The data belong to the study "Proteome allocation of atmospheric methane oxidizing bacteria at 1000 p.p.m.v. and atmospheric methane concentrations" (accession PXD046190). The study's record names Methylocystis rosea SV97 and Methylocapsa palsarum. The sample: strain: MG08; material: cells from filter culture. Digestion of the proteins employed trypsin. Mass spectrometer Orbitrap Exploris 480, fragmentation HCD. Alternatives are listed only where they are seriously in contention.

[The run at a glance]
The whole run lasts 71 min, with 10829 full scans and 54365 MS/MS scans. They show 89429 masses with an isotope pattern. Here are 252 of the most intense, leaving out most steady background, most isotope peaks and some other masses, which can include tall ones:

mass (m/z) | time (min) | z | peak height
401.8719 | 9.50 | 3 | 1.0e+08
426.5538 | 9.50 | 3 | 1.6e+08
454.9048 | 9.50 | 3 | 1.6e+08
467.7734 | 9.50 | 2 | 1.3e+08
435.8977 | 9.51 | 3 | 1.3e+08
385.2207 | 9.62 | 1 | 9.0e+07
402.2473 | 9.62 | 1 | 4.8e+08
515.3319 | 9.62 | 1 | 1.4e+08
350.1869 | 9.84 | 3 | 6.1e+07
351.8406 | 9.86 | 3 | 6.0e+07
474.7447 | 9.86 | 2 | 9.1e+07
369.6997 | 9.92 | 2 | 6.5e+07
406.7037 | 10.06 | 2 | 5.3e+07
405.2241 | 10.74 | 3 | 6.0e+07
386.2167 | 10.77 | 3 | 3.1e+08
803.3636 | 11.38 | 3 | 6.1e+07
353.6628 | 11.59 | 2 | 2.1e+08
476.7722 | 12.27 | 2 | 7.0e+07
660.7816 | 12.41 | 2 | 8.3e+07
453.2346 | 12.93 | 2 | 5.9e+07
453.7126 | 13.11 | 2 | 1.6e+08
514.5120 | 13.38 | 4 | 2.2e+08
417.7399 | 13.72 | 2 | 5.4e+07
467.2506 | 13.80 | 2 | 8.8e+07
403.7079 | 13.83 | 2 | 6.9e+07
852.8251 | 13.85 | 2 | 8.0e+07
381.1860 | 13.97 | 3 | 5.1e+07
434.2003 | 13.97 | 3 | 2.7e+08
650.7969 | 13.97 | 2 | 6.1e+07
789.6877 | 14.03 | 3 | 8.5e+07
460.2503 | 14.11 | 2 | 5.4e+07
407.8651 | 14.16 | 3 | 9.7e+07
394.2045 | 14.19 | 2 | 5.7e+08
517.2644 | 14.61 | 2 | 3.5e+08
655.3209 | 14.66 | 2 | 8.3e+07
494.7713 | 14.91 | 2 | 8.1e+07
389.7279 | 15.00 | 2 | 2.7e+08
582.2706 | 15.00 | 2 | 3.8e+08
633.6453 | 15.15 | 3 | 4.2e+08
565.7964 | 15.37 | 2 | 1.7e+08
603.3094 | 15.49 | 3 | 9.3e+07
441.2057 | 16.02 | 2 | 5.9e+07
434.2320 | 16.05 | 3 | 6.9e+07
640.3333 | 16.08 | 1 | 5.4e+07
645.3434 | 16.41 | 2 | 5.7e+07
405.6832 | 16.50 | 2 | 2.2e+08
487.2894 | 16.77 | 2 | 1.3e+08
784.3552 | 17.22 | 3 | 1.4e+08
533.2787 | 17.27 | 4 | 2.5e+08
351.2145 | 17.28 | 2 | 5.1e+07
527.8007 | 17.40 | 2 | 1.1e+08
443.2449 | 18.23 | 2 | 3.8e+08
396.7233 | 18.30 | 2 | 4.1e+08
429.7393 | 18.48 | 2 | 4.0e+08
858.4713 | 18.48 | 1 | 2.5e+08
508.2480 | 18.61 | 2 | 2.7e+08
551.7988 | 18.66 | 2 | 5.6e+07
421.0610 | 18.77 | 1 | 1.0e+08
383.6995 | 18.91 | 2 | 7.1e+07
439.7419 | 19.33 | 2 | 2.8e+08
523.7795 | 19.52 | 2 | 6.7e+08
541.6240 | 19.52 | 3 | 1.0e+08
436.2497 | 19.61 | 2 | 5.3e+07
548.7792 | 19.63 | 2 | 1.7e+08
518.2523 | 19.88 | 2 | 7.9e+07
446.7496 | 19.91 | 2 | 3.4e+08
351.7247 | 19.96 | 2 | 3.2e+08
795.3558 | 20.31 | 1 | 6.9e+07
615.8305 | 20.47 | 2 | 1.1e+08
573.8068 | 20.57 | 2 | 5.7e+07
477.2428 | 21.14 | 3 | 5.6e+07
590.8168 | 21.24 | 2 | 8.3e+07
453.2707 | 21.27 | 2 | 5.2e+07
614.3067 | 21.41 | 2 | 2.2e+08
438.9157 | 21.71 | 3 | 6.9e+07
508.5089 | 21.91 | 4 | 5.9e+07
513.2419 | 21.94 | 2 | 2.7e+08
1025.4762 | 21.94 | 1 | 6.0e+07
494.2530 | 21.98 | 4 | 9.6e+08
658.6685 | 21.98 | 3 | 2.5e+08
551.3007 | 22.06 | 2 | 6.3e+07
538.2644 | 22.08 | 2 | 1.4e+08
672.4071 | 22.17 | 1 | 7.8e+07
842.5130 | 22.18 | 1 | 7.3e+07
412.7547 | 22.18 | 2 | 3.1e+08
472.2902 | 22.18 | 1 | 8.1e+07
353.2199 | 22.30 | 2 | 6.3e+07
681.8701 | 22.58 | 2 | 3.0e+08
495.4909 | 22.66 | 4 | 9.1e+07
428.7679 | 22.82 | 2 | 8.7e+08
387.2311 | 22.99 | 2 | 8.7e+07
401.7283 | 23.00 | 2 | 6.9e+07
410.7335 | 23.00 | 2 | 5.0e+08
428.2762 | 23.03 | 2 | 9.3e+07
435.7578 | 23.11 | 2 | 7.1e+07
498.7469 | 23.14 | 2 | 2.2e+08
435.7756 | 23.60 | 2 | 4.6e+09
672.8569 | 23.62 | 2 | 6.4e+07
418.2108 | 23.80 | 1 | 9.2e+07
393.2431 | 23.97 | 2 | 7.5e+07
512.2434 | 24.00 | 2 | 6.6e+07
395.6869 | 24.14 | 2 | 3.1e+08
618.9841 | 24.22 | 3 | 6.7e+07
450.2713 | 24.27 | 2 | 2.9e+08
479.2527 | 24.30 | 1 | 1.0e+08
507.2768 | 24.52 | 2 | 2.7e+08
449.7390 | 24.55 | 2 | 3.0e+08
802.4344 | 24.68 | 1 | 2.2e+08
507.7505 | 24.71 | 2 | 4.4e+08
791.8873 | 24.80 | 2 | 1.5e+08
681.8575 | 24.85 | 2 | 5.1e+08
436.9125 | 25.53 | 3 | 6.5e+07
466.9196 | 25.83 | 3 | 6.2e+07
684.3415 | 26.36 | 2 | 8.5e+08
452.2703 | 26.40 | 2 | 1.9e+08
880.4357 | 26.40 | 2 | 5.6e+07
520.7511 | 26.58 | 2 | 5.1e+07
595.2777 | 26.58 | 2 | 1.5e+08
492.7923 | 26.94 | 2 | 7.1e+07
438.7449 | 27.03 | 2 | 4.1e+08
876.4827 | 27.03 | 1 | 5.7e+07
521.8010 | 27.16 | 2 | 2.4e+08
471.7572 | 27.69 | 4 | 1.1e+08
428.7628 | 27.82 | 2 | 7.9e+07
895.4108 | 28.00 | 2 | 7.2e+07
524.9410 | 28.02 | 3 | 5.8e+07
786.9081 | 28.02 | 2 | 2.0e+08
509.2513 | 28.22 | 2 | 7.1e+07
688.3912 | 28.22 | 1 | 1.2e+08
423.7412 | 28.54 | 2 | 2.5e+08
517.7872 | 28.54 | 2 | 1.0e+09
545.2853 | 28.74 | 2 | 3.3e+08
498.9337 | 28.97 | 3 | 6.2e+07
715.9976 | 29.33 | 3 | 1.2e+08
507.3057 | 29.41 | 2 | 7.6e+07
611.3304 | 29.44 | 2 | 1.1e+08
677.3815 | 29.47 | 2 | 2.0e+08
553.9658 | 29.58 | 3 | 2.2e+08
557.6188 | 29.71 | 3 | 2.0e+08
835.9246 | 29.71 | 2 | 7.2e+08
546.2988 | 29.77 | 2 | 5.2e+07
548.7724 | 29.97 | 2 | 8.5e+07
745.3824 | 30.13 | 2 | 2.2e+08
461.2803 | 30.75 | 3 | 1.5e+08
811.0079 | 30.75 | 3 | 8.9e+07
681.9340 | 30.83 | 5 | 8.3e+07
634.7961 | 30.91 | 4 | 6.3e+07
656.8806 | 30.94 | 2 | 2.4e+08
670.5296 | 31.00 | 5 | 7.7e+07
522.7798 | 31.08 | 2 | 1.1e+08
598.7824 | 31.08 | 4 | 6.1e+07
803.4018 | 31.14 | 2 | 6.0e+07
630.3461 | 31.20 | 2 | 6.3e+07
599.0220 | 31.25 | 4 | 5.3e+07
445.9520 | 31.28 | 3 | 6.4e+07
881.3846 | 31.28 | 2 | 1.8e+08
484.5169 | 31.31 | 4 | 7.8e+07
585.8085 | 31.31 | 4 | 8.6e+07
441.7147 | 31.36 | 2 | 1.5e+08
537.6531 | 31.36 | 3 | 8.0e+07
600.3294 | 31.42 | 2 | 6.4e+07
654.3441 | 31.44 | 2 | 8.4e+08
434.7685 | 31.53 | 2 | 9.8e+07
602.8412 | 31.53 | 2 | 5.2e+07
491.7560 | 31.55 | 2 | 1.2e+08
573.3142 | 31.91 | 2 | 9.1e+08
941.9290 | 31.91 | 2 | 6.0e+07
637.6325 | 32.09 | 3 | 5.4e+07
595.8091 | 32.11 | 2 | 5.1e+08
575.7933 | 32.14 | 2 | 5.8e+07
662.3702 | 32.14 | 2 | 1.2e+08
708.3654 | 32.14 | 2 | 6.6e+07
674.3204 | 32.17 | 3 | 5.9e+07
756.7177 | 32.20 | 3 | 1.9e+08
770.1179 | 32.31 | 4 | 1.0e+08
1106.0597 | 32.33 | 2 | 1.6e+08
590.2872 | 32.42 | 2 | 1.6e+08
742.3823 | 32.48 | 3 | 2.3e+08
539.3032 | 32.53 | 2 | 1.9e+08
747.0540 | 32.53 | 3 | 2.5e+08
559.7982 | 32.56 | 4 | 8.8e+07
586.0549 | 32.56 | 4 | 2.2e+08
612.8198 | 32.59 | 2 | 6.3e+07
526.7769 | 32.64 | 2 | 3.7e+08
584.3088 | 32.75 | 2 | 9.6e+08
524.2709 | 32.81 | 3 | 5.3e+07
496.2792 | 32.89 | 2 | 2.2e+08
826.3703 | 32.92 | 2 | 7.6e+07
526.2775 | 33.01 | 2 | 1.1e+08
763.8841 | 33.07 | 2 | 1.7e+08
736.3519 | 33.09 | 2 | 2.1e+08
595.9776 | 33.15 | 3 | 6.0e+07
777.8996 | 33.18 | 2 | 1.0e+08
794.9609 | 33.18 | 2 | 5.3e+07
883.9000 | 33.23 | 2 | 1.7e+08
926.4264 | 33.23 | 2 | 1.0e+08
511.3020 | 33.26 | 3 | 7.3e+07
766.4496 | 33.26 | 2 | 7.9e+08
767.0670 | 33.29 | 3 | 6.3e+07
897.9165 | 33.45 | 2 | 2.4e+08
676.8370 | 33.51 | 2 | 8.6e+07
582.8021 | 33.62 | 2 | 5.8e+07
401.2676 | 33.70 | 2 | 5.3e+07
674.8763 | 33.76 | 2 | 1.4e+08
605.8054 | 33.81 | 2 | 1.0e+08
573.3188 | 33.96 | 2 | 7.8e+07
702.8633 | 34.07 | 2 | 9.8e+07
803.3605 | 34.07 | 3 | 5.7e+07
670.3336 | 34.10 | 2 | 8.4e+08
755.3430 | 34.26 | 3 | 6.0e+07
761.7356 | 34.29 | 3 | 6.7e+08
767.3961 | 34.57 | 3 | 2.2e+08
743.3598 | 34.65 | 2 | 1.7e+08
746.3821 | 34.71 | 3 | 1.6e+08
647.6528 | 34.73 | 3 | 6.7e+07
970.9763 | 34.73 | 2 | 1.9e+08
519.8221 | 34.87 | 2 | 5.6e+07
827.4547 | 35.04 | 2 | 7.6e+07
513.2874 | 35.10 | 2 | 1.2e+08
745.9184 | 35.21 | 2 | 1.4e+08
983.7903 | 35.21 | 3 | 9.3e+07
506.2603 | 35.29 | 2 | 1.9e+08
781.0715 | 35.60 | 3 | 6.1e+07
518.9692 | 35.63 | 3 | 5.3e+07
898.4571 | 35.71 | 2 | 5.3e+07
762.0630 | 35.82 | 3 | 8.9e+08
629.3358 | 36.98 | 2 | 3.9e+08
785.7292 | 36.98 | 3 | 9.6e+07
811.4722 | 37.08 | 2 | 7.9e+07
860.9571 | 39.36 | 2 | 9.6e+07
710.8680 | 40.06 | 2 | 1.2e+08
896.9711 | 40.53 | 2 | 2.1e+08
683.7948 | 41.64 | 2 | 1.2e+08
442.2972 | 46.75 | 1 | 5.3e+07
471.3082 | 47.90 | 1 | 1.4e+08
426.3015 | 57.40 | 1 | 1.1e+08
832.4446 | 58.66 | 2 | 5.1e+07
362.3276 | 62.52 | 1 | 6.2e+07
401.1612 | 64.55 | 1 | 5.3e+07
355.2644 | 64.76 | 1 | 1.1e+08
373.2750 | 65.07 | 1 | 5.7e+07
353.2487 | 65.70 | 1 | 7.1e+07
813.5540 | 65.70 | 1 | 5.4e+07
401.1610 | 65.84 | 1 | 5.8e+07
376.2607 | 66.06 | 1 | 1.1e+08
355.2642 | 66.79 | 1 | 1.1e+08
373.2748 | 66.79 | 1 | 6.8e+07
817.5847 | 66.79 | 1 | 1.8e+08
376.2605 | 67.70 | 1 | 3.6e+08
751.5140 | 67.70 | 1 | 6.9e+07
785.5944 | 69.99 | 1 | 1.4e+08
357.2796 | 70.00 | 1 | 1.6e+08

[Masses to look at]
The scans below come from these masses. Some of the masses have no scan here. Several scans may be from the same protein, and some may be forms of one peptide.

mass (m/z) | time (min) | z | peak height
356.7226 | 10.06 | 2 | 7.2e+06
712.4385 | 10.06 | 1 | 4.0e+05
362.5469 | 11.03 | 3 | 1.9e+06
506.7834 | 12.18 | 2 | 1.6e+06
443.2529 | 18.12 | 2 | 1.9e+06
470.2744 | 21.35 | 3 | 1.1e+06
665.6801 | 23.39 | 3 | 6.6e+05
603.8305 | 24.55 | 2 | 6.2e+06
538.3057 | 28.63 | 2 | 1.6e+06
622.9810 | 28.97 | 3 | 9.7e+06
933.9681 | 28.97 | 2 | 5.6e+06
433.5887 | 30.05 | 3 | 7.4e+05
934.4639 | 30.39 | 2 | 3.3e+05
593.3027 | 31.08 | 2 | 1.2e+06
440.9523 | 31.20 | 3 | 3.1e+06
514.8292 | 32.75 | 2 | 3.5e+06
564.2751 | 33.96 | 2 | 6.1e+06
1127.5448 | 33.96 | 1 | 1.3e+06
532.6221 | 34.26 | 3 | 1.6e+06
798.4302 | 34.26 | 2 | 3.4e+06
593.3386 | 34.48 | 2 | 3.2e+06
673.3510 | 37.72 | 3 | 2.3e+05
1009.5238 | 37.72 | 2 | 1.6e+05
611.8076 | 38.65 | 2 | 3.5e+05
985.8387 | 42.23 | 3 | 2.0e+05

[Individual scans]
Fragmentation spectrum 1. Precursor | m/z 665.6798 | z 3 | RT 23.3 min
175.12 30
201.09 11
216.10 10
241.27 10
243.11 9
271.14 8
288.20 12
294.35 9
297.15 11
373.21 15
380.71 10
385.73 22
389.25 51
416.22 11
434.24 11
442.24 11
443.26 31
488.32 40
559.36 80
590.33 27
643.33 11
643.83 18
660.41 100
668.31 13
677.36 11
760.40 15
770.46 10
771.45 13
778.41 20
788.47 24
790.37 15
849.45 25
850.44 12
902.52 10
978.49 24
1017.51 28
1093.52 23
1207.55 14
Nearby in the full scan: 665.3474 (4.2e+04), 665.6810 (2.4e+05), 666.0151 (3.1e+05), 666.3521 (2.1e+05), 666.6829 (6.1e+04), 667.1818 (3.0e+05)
Fragment annotation: 175.12: y1 +R, 288.20: y2 +I, 389.25: y3 +T, 488.32: y4 +V, 559.36: y5 +A, 660.41: y6 +T, 788.47: y7 +Q, 902.52: y8 +N, 443.26: b4, 590.33: b5 +F, 677.36: b6 +S, 778.41: b7 +T, 849.45: b8 +A, 978.49: b9 +E, 1093.52: b10 +D, 1207.55: b11 +N, 668.31: b12^2 +Q, 770.46: y7-H2O, 771.45: y7-NH3, 385.73: y7-H2O^2, 760.40: b7-H2O, 380.71: b7-H2O^2, 416.22: b8-H2O^2, 201.09: int AE, 216.10: int SQ, 243.11: int NQ, 373.21: int TAVT
Matches:
1) KSQVFSTAEDNQTAVTIR (prob. 99%)
Source protein: Chaperone protein DnaK (dnaK, A0A1I3XVD7)

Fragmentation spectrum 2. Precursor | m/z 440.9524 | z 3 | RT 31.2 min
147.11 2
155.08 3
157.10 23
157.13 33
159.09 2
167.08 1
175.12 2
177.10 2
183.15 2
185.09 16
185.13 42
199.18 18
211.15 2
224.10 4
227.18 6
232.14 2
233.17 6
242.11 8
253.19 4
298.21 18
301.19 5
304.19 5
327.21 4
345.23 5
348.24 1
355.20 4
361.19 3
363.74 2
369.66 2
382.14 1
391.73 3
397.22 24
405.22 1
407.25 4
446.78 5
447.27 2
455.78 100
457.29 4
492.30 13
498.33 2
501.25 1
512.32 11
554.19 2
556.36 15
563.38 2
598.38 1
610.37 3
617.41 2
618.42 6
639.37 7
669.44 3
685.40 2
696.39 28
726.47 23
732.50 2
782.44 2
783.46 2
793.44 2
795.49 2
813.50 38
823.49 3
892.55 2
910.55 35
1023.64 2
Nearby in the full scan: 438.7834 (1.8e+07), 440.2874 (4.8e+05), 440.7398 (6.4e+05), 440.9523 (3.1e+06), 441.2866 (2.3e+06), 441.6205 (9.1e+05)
Fragment annotation: 147.11: y1 +K, 301.19: y3 +PG, 457.29: y4 +R, 556.36: y5 +V, 669.44: y6 +I, 726.47: y7 +G, 363.74: y7^2, 813.50: y8 +S, 407.25: y8^2, 910.55: y9 +P, 455.78: y9^2, 1023.64: y10 +L, 512.32: y10^2, 185.13: b2 +LA, 298.21: b3 +L, 795.49: y8-H2O, 892.55: y9-H2O, 446.78: y9-H2O^2, 447.27: y9-NH3^2, 157.13: a2, 155.08: int PG, 157.10: int PS-CO, 167.08: int PS-H2O, 183.15: int LP-CO, 185.09: int PS, 199.18: int LL-CO, 211.15: int LP, 224.10: int PSG-H2O, 227.18: int LL, 242.11: int PSG, 355.20: int LPSG, 610.37: int PSGIVR
Matches:
1) LALLPSGIVRPGK (prob. 99%)
Source protein: Adenylosuccinate synthetase (purA, A0A1I3XC81)

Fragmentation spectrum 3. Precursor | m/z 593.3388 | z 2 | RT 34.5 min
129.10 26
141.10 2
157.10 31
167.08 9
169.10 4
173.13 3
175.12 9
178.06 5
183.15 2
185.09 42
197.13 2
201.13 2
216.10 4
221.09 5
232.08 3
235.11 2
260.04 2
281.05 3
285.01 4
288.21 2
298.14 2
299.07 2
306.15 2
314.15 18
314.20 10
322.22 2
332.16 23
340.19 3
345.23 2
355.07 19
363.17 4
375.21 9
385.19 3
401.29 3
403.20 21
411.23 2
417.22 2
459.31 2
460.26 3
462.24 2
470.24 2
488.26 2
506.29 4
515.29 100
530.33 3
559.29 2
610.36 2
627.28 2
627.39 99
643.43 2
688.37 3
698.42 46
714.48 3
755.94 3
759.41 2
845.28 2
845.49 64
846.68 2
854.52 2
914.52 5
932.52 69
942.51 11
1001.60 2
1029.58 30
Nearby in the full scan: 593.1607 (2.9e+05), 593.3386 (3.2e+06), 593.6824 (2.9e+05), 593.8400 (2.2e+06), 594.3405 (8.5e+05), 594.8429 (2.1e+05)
Fragment annotation: 175.12: y1 +R, 288.21: y2 +L, 401.29: y3 +I, 530.33: y4 +E, 627.39: y5 +P, 314.20: y5^2, 698.42: y6 +A, 845.49: y7 +F, 932.52: y8 +S, 1029.58: y9 +P, 515.29: y9^2, 157.10: b2 +GV, 559.29: b6, 610.36: y5-NH3, 914.52: y8-H2O, 506.29: y9-H2O^2, 470.24: b5-H2O, 129.10: a2, 141.10: int AP-CO, 167.08: int PS-H2O, 169.10: int AP, 185.09: int PS, 197.13: int VP, 235.11: int SF, 298.14: int APE, 306.15: int SFA, 314.15: int PSF-H2O, 332.16: int PSF, 340.19: int PEI, 403.20: int PSFA, 411.23: int APEI
Matches:
1) GVPSFAPEILR (prob. 50%)
2) GVPSFAPELLR (prob. 50%)
These differ only by I and L, which have the same mass.
Source protein: Peptide chain release factor 3 (prfC, A0A1I4BFM9)

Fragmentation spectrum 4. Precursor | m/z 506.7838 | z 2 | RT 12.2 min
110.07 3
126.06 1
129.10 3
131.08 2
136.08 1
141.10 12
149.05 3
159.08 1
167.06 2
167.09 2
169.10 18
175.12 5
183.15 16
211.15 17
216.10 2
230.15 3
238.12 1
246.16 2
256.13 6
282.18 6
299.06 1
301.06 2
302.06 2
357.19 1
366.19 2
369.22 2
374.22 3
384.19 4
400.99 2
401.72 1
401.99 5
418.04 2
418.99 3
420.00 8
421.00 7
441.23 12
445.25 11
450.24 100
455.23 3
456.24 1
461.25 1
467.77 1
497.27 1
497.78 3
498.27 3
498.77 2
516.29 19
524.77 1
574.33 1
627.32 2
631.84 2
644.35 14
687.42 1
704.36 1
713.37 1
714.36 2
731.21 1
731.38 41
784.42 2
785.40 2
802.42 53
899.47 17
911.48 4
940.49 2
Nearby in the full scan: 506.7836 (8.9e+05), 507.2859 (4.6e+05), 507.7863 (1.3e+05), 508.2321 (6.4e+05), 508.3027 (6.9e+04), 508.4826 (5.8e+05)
Fragment annotation: 175.12: y1 +R, 246.16: y2 +A, 374.22: y3 +Q, 445.25: y4 +A, 516.29: y5 +A, 644.35: y6 +Q, 731.38: y7 +S, 802.42: y8 +A, 401.72: y8^2, 899.47: y9 +P, 450.24: y9^2, 211.15: b2 +LP, 282.18: b3 +A, 369.22: b4 +S, 497.27: b5 +Q, 357.19: y3-NH3, 627.32: y6-NH3, 713.37: y7-H2O, 714.36: y7-NH3, 784.42: y8-H2O, 785.40: y8-NH3, 441.23: y9-H2O^2, 183.15: a2, 497.78: parent-H2O^2, 498.27: parent-NH3^2, 131.08: int AS-CO, 141.10: int PA-CO, 159.08: int AS, 169.10: int PA, 216.10: int SQ, 238.12: int PAS-H2O, 256.13: int PAS, 384.19: int PASQ, 455.23: int PASQA
Matches:
1) LPASQAAQAR (prob. 99%)
Source protein: Adenylosuccinate synthetase (purA, A0A1I3XC81)

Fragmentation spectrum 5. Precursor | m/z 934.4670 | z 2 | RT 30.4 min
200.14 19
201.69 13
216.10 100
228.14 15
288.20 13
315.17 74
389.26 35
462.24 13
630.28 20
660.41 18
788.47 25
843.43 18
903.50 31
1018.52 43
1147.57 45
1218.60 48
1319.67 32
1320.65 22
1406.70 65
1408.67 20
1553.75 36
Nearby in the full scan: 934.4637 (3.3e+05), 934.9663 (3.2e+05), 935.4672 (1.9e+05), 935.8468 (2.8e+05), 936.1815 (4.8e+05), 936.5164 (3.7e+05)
Against scan 1, this peptide measures about 127.10 Da lighter. Shared peaks include scan 1's y2, y3, y6 and y7.
Fragment annotation: 288.20: y2 +IR, 389.26: y3 +T, 660.41: y6 +TAV, 788.47: y7 +Q, 903.50: y8 +N[Deamidated], 1018.52: y9 +D, 1147.57: y10 +E, 1218.60: y11 +A, 1319.67: y12 +T, 1406.70: y13 +S, 1553.75: y14 +F, 216.10: b2 +SQ, 315.17: b3 +V, 462.24: b4 +F, 200.14: int QV-CO, 228.14: int QV
Matches:
1) SQVFSTAEDN[Deamidated]QTAVTIR (prob. 90%)
Source protein: Chaperone protein DnaK (dnaK, A0A1I3XVD7)

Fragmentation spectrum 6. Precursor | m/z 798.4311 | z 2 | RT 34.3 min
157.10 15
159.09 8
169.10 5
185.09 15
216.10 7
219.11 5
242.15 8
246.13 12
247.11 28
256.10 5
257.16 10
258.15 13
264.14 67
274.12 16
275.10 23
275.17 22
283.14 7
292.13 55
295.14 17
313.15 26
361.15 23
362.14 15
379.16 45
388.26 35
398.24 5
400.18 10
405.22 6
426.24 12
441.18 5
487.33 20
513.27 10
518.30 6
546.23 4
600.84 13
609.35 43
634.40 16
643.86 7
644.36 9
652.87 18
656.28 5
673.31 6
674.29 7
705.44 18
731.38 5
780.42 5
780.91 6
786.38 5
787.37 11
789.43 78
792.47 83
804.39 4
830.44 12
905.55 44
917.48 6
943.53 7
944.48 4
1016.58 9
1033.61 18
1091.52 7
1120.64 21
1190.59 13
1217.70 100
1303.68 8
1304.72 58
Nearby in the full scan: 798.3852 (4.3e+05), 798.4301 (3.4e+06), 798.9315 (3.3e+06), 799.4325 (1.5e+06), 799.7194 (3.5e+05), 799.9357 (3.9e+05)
Fragment annotation: 275.17: y2 +QK, 388.26: y3 +L, 487.33: y4 +V, 634.40: y5 +F, 705.44: y6 +A, 792.47: y7 +S, 905.55: y8 +I, 1033.61: y9 +Q, 1120.64: y10 +S, 1217.70: y11 +P, 609.35: y11^2, 1304.72: y12 +S, 652.87: y12^2, 292.13: b2 +QY, 379.16: b3 +S, 804.39: b7, 257.16: y2-H2O, 258.15: y2-NH3, 1016.58: y9-NH3, 600.84: y11-NH3^2, 643.86: y12-H2O^2, 274.12: b2-H2O, 275.10: b2-NH3, 361.15: b3-H2O, 362.14: b3-NH3, 674.29: b6-NH3, 786.38: b7-H2O, 787.37: b7-NH3, 1091.52: b10-H2O, 1190.59: b11-H2O, 1303.68: b12-H2O, 264.14: a2, 789.43: parent-H2O^2, 157.10: int SP-CO, 185.09: int SP, 216.10: int SQ, 219.11: int AF, 242.15: int QI, 295.14: int PSQ-H2O, 313.15: int PSQ, 400.18: int SPSQ, 405.22: int SAFV, 426.24: int PSQI, 513.27: int PSQIS, 644.36: y12-H2O^2 isotope
Matches:
1) QYSPSQISAFVLQK (prob. 99%)
Source protein: Chaperone protein DnaK (dnaK, A0A1I3XVD7)

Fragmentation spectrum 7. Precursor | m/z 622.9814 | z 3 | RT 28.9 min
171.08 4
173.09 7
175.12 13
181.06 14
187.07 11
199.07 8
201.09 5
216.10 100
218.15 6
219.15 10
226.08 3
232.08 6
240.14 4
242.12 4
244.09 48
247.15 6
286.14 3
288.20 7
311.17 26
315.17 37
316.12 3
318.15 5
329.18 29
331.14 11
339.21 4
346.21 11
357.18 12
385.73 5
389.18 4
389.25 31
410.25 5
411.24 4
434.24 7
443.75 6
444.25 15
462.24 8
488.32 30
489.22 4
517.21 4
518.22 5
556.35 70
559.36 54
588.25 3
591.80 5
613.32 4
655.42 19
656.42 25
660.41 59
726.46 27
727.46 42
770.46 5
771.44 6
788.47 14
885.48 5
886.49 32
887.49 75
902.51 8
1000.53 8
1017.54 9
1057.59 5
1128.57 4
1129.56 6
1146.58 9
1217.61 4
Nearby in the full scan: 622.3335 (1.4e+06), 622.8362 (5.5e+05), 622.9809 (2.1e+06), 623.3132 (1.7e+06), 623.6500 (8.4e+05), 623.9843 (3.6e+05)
Against scan 5, this peptide measures about 1.00 Da lighter. Recurring here: that scan's b2, b3, b4, y2, y3, y6 and y7. Shifted by that mass: that scan's y8 to 902.51, y9 to 1017.54, y10 to 1146.58, y11 to 1217.61.
Fragment annotation: 175.12: y1 +R, 288.20: y2 +I, 389.25: y3 +T, 488.32: y4 +V, 559.36: y5 +A, 660.41: y6 +T, 788.47: y7 +Q, 902.51: y8 +N, 1017.54: y9 +D, 1146.58: y10 +E, 1217.61: y11 +A, 216.10: b2 +SQ, 315.17: b3 +V, 462.24: b4 +F, 770.46: y7-H2O, 771.44: y7-NH3, 385.73: y7-H2O^2, 885.48: y8-NH3, 1128.57: y10-H2O, 1129.56: y10-NH3, 199.07: b2-NH3, 434.24: a4, 173.09: int TA, 201.09: int AE, 219.15: int VF-CO, 247.15: int VF, 316.12: int AED
Matches:
1) SQVFSTAEDNQTAVTIR (prob. 99%)
Source protein: Chaperone protein DnaK (dnaK, A0A1I3XVD7)

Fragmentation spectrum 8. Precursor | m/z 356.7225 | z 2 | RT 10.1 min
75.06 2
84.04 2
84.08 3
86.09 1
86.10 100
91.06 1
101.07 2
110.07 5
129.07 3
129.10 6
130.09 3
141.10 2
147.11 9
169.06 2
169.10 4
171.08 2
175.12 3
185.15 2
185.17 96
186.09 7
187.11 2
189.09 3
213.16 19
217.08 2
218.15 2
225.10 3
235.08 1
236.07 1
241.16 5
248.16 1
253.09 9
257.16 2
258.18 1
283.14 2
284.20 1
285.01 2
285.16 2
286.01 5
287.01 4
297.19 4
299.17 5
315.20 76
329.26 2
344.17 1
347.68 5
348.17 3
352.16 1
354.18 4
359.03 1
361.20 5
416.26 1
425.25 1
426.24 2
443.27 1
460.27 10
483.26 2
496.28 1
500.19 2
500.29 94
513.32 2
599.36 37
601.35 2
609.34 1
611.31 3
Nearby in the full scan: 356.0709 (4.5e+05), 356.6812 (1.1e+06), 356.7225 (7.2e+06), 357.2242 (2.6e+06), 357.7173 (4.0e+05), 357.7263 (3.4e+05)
Fragment annotation: 147.11: y1 +K, 218.15: y2 +A, 315.20: y3 +P, 443.27: y4 +Q, 500.29: y5 +G, 599.36: y6 +V, 213.16: b2 +LV, 129.10: y1-H2O, 130.09: y1-NH3, 297.19: y3-H2O, 425.25: y4-H2O, 426.24: y4-NH3, 483.26: y5-NH3, 185.17: a2, 141.10: int PA-CO, 169.10: int PA, 186.09: int GQ, 283.14: int GQP, 285.16: int VGQ, 354.18: int GQPA, 84.04: Imm-Q-NH3, 84.08: Imm-K-NH3, 86.10: Imm-L/I, 101.07: Imm-Q
Matches:
1) LVGQPAK (prob. 99%)
Source protein: Chaperone protein DnaK (dnaK, A0A1I3XVD7)

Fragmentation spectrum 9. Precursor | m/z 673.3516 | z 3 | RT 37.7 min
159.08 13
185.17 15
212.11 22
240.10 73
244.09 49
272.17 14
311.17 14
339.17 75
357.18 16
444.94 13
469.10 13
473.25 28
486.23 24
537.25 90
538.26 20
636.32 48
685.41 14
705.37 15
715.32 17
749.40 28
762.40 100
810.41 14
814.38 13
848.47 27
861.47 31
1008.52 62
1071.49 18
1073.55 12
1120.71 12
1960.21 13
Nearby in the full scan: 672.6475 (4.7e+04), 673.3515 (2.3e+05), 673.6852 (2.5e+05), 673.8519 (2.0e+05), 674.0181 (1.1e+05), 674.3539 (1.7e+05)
Fragment annotation: 212.11: y3^2 +M[Oxidation]TR, 537.25: y5 +GG, 636.32: y6 +V, 749.40: y7 +L, 848.47: y8 +V, 244.09: b3 +DAG, 357.18: b4 +L, 715.32: b8, 1071.49: b11 +INE, 473.25: y5-CH4SO, 339.17: b4-H2O, 810.41: b9-H2O, 159.08: a2
Matches:
1) DAGLTAGEINEVVLVGGM[Oxidation]TR (prob. 90%)
Source protein: Chaperone protein DnaK (dnaK, A0A1I3XVD7)

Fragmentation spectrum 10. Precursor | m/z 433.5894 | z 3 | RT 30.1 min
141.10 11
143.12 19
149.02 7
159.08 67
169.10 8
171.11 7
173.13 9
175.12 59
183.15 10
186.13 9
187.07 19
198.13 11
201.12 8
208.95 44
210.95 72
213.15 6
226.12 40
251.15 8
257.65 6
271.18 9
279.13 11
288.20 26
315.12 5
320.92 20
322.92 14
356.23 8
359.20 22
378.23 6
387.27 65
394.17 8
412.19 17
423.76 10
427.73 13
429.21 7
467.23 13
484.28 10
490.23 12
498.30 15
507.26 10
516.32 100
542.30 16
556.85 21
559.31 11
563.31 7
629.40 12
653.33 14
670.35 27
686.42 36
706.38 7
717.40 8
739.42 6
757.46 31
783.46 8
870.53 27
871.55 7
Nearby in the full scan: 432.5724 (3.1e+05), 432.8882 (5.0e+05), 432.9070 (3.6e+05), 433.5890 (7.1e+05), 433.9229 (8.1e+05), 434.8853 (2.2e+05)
Fragment annotation: 175.12: y1 +R, 288.20: y2 +L, 387.27: y3 +V, 516.32: y4 +E, 629.40: y5 +L, 686.42: y6 +G, 757.46: y7 +A, 556.85: y10^2 +GK[Carbamidomethyl]I, 187.07: b2 +DA, 429.21: b4 +GK[Carbamidomethyl], 542.30: b5 +I, 670.35: b7 +AG, 271.18: y2-NH3, 498.30: y4-H2O, 412.19: b4-NH3, 653.33: b7-NH3, 159.08: a2, 143.12: int GL-CO, 171.11: int GL, 356.23: int GK[Carbamidomethyl]I
Matches:
1) DAGK[Carbamidomethyl]IAGLEVLR (prob. 75%)
Source protein: Chaperone protein DnaK (dnaK, A0A1I3XVD7), if the peptide is right

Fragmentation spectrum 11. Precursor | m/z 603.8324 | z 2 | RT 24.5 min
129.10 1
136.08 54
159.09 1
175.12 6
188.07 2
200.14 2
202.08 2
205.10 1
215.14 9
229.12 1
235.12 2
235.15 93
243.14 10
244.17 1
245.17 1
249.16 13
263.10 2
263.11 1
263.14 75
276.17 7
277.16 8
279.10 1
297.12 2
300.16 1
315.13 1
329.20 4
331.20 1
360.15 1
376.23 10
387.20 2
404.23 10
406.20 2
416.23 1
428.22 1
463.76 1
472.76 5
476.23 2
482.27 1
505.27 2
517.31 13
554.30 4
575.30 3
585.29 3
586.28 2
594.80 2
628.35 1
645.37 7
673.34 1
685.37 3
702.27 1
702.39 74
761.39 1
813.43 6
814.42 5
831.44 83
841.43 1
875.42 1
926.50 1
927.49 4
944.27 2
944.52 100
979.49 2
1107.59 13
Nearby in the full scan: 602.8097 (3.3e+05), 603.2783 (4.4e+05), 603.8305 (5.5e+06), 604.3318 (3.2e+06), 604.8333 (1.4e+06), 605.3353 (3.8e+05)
Fragment annotation: 175.12: y1 +R, 276.17: y2 +T, 404.23: y3 +Q, 517.31: y4 +L, 645.37: y5 +Q, 702.39: y6 +G, 831.44: y7 +E, 416.23: y7^2, 944.52: y8 +L, 472.76: y8^2, 1107.59: y9 +Y, 554.30: y9^2, 263.14: b2 +VY, 376.23: b3 +L, 505.27: b4 +E, 387.20: y3-NH3, 628.35: y5-NH3, 685.37: y6-NH3, 813.43: y7-H2O, 814.42: y7-NH3, 926.50: y8-H2O, 927.49: y8-NH3, 463.76: y8-H2O^2, 235.15: a2, 215.14: int LE-CO, 243.14: int LE, 249.16: int YL-CO, 277.16: int YL, 297.12: int EGQ-H2O, 300.16: int LEG, 315.13: int EGQ, 406.20: int YLE, 428.22: int LEGQ, 136.08: Imm-Y
Matches:
1) VYLEGQLQTR (prob. 99%)
Source protein: Single-stranded DNA-binding protein (SAMN05444581_101547, A0A1I3WDX9)

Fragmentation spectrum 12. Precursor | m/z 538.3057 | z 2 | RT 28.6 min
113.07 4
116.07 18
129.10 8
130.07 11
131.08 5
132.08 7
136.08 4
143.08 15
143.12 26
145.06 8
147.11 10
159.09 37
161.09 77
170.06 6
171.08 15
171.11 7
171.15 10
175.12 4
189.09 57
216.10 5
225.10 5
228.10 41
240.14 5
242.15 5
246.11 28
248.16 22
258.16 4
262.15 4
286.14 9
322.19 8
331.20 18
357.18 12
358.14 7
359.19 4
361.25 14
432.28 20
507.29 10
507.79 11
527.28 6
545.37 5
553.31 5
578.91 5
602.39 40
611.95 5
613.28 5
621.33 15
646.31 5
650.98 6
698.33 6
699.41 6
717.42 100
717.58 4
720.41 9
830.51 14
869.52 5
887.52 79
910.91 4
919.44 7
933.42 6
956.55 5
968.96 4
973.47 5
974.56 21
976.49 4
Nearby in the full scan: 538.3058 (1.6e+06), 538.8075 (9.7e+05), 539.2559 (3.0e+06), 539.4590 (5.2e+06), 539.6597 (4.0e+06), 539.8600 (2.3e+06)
Fragment annotation: 147.11: y1 +K, 248.16: y2 +T, 361.25: y3 +L, 432.28: y4 +A, 545.37: y5 +I, 602.39: y6 +G, 717.42: y7 +D, 830.51: y8 +I, 887.52: y9 +G, 974.56: y10 +S, 189.09: b2 +TS, 246.11: b3 +G, 359.19: b4 +I, 129.10: y1-H2O, 699.41: y7-H2O, 869.52: y9-H2O, 956.55: y10-H2O, 171.08: b2-H2O, 228.10: b3-H2O, 161.09: a2, 331.20: a4, 143.12: int GI-CO, 145.06: int SG, 171.11: int GI, 242.15: int GIA, 286.14: int GID, 357.18: int DGIA
Matches:
1) TSGIDGIALTK (prob. 99%)
Source protein: Adenylosuccinate synthetase (purA, A0A1I3XC81)

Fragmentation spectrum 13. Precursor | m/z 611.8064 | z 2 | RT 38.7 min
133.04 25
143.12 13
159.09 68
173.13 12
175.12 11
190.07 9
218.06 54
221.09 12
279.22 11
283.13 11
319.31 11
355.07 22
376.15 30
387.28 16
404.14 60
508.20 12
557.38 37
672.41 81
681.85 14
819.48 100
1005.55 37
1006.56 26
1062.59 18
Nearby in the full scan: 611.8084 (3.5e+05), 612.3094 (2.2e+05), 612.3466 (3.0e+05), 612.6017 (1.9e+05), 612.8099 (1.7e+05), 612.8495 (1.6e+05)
Fragment annotation: 175.12: y1 +R, 387.28: y3 +LV, 557.38: y5 +AV, 672.41: y6 +D, 819.48: y7 +F, 1005.55: y8 +W, 1062.59: y9 +G, 218.06: b2 +C[Carbamidomethyl]G, 404.14: b3 +W, 133.04: a1, 190.07: a2, 376.15: a3, 159.09: Imm-W
Matches:
1) C[Carbamidomethyl]GWFDAVLVR (prob. 99%)
Source protein: Adenylosuccinate synthetase (purA, A0A1I3XC81)

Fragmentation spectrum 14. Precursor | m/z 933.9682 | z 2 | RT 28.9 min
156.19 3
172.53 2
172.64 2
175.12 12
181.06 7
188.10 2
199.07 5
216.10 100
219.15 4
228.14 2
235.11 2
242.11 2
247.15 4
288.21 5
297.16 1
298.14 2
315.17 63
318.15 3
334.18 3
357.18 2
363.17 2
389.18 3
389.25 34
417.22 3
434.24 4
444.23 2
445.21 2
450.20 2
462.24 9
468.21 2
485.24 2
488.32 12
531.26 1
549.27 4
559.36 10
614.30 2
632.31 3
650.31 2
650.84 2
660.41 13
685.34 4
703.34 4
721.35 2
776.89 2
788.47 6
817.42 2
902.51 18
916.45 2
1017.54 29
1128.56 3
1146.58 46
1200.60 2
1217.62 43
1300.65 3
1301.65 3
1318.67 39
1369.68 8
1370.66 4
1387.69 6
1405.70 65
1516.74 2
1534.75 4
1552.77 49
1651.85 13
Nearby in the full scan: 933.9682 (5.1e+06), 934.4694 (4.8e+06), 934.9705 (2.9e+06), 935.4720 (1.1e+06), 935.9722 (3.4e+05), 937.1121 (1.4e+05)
The same neutral mass as scan 7, at another charge and at about the same time. Shared peaks include scan 7's y4, y5, y6, y7, y8, y9, y10 and y11.
Fragment annotation: 175.12: y1 +R, 288.21: y2 +I, 389.25: y3 +T, 488.32: y4 +V, 559.36: y5 +A, 660.41: y6 +T, 788.47: y7 +Q, 902.51: y8 +N, 1017.54: y9 +D, 1146.58: y10 +E, 1217.62: y11 +A, 1318.67: y12 +T, 1405.70: y13 +S, 1552.77: y14 +F, 776.89: y14^2, 1651.85: y15 +V, 216.10: b2 +SQ, 315.17: b3 +V, 462.24: b4 +F, 549.27: b5 +S, 650.31: b6 +T, 721.35: b7 +A, 1128.56: y10-H2O, 1200.60: y11-NH3, 1300.65: y12-H2O, 1301.65: y12-NH3, 650.84: y12-H2O^2, 1387.69: y13-H2O, 1534.75: y14-H2O, 817.42: y15-H2O^2, 199.07: b2-NH3, 297.16: b3-H2O, 298.14: b3-NH3, 444.23: b4-H2O, 445.21: b4-NH3, 531.26: b5-H2O, 632.31: b6-H2O, 188.10: a2, 434.24: a4, 219.15: int VF-CO, 228.14: int QV, 235.11: int FS, 247.15: int VF, 334.18: int VFS
Matches:
1) SQVFSTAEDNQTAVTIR (prob. 99%)
Source protein: Chaperone protein DnaK (dnaK, A0A1I3XVD7)

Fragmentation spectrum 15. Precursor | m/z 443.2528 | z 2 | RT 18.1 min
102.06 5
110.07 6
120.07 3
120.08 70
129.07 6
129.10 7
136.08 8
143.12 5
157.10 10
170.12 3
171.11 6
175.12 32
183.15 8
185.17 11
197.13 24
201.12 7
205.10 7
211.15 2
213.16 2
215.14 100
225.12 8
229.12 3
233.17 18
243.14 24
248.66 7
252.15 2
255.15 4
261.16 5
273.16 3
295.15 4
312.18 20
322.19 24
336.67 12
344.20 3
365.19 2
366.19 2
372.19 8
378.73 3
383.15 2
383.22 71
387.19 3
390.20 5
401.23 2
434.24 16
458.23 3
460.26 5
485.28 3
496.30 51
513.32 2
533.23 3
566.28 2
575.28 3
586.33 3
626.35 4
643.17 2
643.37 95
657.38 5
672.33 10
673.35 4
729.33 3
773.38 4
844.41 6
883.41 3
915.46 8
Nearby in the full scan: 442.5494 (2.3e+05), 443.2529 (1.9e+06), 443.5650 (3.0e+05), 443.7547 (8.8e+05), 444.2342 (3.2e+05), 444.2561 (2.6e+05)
Fragment annotation: 175.12: y1 +R, 312.18: y2 +H, 383.22: y3 +A, 496.30: y4 +L, 248.66: y4^2, 643.37: y5 +F, 322.19: y5^2, 378.73: y6^2 +L, 243.14: b2 +EL, 390.20: b3 +F, 295.15: y2-NH3, 366.19: y3-NH3, 626.35: y5-NH3, 225.12: b2-H2O, 372.19: b3-H2O, 485.28: b4-H2O, 102.06: a1, 215.14: a2, 434.24: parent-H2O^2, 233.17: int LF-CO, 261.16: int LF, 110.07: Imm-H, 120.08: Imm-F
Matches:
1) ELFLAHR (prob. 98%)
Source protein: DUF47 domain-containing protein (F7D13_00785, A0ABX6ECK9, Methylocystis rosea)

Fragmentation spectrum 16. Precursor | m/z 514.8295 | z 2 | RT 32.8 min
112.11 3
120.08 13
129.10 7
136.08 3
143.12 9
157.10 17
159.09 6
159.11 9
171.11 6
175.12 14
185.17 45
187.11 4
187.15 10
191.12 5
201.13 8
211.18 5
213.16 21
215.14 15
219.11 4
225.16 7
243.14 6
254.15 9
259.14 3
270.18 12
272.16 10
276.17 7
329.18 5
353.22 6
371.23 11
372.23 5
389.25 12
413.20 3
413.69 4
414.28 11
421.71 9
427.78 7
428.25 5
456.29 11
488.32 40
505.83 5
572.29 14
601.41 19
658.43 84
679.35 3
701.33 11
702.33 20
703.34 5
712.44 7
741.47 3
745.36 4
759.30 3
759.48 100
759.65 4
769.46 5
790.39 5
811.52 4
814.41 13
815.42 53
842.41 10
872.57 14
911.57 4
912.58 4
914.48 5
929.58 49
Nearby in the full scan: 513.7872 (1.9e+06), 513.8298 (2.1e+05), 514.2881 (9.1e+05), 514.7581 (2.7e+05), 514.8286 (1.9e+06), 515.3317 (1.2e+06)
Fragment annotation: 175.12: y1 +R, 276.17: y2 +T, 389.25: y3 +L, 488.32: y4 +V, 601.41: y5 +I, 658.43: y6 +G, 759.48: y7 +T, 872.57: y8 +L, 929.58: y9 +G, 157.10: b2 +VG, 270.18: b3 +L, 371.23: b4 +T, 428.25: b5 +G, 259.14: y2-NH3, 372.23: y3-NH3, 741.47: y7-H2O, 427.78: y8-H2O^2, 911.57: y9-H2O, 456.29: y9-H2O^2, 353.22: b4-H2O, 129.10: a2, 505.83: parent-H2O^2, 143.12: int GL-CO, 171.11: int GL, 185.17: int IV-CO, 187.15: int LT-CO, 213.16: int IV, 215.14: int LT, 254.15: int GLT-H2O, 272.16: int GLT, 329.18: int GLTG
Matches:
1) VGLTGIVLTR (prob. 50%)
2) VGITGIVLTR (prob. 50%)
These differ only by I and L, which have the same mass.
Source protein: Signal recognition particle protein (ffh, A0A1I3YSW3)

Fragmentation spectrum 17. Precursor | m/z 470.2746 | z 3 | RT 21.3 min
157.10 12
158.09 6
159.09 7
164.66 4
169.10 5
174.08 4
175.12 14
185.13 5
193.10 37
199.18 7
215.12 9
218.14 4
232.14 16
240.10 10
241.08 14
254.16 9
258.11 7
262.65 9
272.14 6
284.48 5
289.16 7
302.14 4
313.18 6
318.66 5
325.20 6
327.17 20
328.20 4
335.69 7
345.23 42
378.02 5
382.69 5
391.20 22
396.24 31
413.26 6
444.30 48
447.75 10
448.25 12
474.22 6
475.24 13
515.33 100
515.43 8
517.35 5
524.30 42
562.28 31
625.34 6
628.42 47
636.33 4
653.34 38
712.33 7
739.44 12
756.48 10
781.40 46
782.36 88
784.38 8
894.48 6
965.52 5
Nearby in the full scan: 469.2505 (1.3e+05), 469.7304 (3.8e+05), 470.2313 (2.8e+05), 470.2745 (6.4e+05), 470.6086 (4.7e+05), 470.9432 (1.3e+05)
Fragment annotation: 175.12: y1 +R, 232.14: y2 +G, 345.23: y3 +L, 444.30: y4 +V, 515.33: y5 +A, 628.42: y6 +L, 756.48: y7 +Q, 254.16: b2 +RP, 325.20: b3 +A, 396.24: b4 +A, 524.30: b5 +Q, 262.65: b5^2, 653.34: b6 +E, 327.17: b6^2, 781.40: b7 +Q, 391.20: b7^2, 894.48: b8 +L, 447.75: b8^2, 965.52: b9 +A, 158.09: y1-NH3, 215.12: y2-NH3, 328.20: y3-NH3, 739.44: y7-NH3, 318.66: b6-NH3^2, 382.69: b7-NH3^2, 185.13: int LA, 240.10: int QE-H2O, 258.11: int QE
Matches:
1) RPAAQEQLAVLGR (prob. 99%)
Source protein: Signal recognition particle protein (ffh, A0A1I3YSW3)

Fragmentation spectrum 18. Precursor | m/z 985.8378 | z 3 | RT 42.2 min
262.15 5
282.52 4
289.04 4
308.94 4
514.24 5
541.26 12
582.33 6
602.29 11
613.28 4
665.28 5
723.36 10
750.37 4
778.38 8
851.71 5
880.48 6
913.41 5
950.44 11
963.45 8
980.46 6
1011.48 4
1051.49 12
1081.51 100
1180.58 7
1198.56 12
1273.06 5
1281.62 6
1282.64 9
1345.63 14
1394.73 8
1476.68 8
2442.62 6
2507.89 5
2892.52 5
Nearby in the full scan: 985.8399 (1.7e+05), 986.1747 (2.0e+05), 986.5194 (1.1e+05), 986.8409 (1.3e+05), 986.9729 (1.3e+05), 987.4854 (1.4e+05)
Fragment annotation: 750.37: y6, 913.41: y7 +Y, 1081.51: y9 +PA, 541.26: y9^2, 1180.58: y10 +V, 1281.62: y11 +T, 1394.73: y12 +I, 665.28: b6, 778.38: b7 +L, 963.45: b9 +GQ
Matches:
1) ETAEAYLGQPVTQAVITVPAYFNDAQR picked at isotope +3 (prob. 90%)
Source protein: Chaperone protein DnaK (dnaK, A0A1I3XVD7)

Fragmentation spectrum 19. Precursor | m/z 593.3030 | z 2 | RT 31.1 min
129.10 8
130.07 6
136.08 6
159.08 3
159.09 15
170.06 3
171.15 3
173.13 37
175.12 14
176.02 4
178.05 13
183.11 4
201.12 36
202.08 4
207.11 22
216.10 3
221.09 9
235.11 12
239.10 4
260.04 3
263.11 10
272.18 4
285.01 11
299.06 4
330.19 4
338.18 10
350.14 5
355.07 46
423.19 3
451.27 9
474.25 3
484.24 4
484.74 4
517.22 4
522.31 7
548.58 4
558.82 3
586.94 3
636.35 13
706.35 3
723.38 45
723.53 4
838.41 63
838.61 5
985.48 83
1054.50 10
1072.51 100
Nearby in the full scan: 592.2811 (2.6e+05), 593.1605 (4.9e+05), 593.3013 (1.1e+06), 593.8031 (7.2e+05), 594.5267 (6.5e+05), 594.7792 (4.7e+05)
Fragment annotation: 175.12: y1 +R, 338.18: y2 +Y, 451.27: y3 +L, 522.31: y4 +A, 636.35: y5 +N, 723.38: y6 +S, 838.41: y7 +D, 985.48: y8 +F, 1072.51: y9 +S, 201.12: b2 +IS, 706.35: y6-NH3, 484.24: y8-H2O^2, 1054.50: y9-H2O, 183.11: b2-H2O, 330.19: b3-H2O, 173.13: a2, 202.08: int SN, 207.11: int SF-CO, 235.11: int SF, 263.11: int FD, 350.14: int SFD, 136.08: Imm-Y
Matches:
1) ISFDSNALYR (prob. 99%)
Source protein: Succinate--CoA ligase [ADP-forming] subunit beta (sucC, A0A1I4A300)

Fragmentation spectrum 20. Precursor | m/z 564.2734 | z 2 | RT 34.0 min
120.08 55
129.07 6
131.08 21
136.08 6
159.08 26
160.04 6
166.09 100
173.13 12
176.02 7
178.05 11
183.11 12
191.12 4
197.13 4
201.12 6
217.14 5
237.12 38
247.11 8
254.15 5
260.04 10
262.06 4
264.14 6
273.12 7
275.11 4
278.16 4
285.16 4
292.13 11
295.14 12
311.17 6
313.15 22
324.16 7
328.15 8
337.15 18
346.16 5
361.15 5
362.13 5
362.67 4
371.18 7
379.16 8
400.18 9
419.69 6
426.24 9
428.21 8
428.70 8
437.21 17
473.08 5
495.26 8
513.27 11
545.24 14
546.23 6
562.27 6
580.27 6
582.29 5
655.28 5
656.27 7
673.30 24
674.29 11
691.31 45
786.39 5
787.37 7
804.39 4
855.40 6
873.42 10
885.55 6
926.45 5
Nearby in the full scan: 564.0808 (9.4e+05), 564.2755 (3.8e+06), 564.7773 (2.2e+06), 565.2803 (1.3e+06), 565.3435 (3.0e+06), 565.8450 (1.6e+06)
Relative to scan 6, this peptide measures about 468.32 Da lighter. Recurring here: scan 6's b2, b3 and b7. Moved by the same mass: scan 6's y5 to 166.09 (y1 here), y6 to 237.12 (y2 here), y7 to 324.16 (y3 here).
Fragment annotation: 166.09: y1 +F, 237.12: y2 +A, 324.16: y3 +S, 292.13: b2 +QY, 379.16: b3 +S, 691.31: b6 +PSQ, 804.39: b7 +I, 275.11: b2-NH3, 361.15: b3-H2O, 545.24: b5-H2O, 673.30: b6-H2O, 786.39: b7-H2O, 787.37: b7-NH3, 873.42: b8-H2O, 264.14: a2, 131.08: int SA-CO, 159.08: int SA, 173.13: int IS-CO, 183.11: int IS-H2O, 201.12: int IS, 295.14: int PSQ-H2O, 313.15: int PSQ, 400.18: int SPSQ, 426.24: int PSQI, 513.27: int PSQIS, 120.08: Imm-F, 136.08: Imm-Y
Matches:
1) QYSPSQISAF (prob. 99%)
Source protein: Chaperone protein DnaK (dnaK, A0A1I3XVD7)

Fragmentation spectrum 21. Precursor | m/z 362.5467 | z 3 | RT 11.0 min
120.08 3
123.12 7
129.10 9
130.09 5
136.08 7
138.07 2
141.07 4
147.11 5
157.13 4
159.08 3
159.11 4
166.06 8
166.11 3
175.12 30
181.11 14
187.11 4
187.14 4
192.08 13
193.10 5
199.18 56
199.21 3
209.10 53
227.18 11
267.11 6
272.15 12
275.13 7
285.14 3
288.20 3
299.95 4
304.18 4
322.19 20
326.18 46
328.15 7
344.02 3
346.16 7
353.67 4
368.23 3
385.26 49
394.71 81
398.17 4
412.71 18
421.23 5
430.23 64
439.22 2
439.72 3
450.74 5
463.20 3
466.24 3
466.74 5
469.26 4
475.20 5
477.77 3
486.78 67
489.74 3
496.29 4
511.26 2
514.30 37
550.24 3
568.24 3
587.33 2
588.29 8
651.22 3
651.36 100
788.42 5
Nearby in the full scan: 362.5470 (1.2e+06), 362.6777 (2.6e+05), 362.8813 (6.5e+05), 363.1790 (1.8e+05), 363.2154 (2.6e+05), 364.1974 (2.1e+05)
Fragment annotation: 175.12: y1 +R, 288.20: y2 +L, 385.26: y3 +P, 514.30: y4 +E, 651.36: y5 +H, 326.18: y5^2, 788.42: y6 +H, 394.71: y6^2, 430.23: y7^2 +A, 486.78: y8^2 +L, 227.18: b2 +LL, 368.23: y3-NH3, 496.29: y4-H2O, 421.23: y7-H2O^2, 477.77: y8-H2O^2, 199.18: a2, 181.11: int AH-CO, 209.10: int AH, 267.11: int HE, 275.13: int HH, 322.19: int LAH, 346.16: int AHH, 475.20: int AHHE
Matches:
1) LLAHHEPLR (prob. 99%)
Source protein: Adenylosuccinate synthetase (purA, A0A1I3XC81)

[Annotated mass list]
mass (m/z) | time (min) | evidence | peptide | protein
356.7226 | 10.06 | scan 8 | LVGQPAK | dnaK
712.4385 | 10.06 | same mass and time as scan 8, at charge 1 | LVGQPAK | dnaK
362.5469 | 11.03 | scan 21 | LLAHHEPLR | purA
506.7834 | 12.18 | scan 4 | LPASQAAQAR | purA
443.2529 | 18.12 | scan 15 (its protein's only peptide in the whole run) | ELFLAHR | DUF47 domain-containing protein (A0ABX6ECK9) (rests on one peptide)
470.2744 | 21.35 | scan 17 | RPAAQEQLAVLGR | ffh
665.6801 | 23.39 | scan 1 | KSQVFSTAEDNQTAVTIR | dnaK
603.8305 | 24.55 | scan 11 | VYLEGQLQTR | Single-stranded DNA-binding protein (A0A1I3WDX9)
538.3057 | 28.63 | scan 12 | TSGIDGIALTK | purA
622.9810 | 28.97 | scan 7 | SQVFSTAEDNQTAVTIR | dnaK
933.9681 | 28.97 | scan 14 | SQVFSTAEDNQTAVTIR | dnaK
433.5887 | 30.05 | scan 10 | DAGK[Carbamidomethyl]IAGLEVLR (uncertain) | dnaK, if the peptide is right
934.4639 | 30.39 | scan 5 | SQVFSTAEDN[Deamidated]QTAVTIR | dnaK
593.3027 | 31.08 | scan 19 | ISFDSNALYR | sucC
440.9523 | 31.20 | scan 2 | LALLPSGIVRPGK | purA
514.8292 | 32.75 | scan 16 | VGLTGIVLTR (I or L uncertain) | ffh
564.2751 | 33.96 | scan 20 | QYSPSQISAF | dnaK
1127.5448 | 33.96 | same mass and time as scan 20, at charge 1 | QYSPSQISAF | dnaK
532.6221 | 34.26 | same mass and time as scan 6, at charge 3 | QYSPSQISAFVLQK | dnaK
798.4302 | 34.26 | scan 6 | QYSPSQISAFVLQK | dnaK
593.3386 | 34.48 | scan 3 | GVPSFAPEILR (I or L uncertain) | prfC
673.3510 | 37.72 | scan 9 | DAGLTAGEINEVVLVGGM[Oxidation]TR | dnaK
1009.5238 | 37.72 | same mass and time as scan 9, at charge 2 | DAGLTAGEINEVVLVGGM[Oxidation]TR | dnaK
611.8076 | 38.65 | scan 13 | C[Carbamidomethyl]GWFDAVLVR | purA
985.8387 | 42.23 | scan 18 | ETAEAYLGQPVTQAVITVPAYFNDAQR picked at isotope +3 | dnaK

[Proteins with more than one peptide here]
- Scans 1, 5, 6, 7, 8, 9, 14, 18 and 20: 7 peptides of Chaperone protein DnaK (dnaK, A0A1I3XVD7). These scans cover residues 49-55, 109-122, 125-151, 321-340 and 417-434 of its 637 residues. Scan 10 may belong here too.
- Scans 2, 4, 12, 13 and 21: 5 peptides of Adenylosuccinate synthetase (purA, A0A1I3XC81). These scans cover residues 88-100, 202-210, 344-353, 358-368 and 394-403 of its 467 residues.
- Scans 16 and 17: 2 peptides of Signal recognition particle protein (ffh, A0A1I3YSW3). These scans cover residues 141-153 and 240-249 of its 536 residues.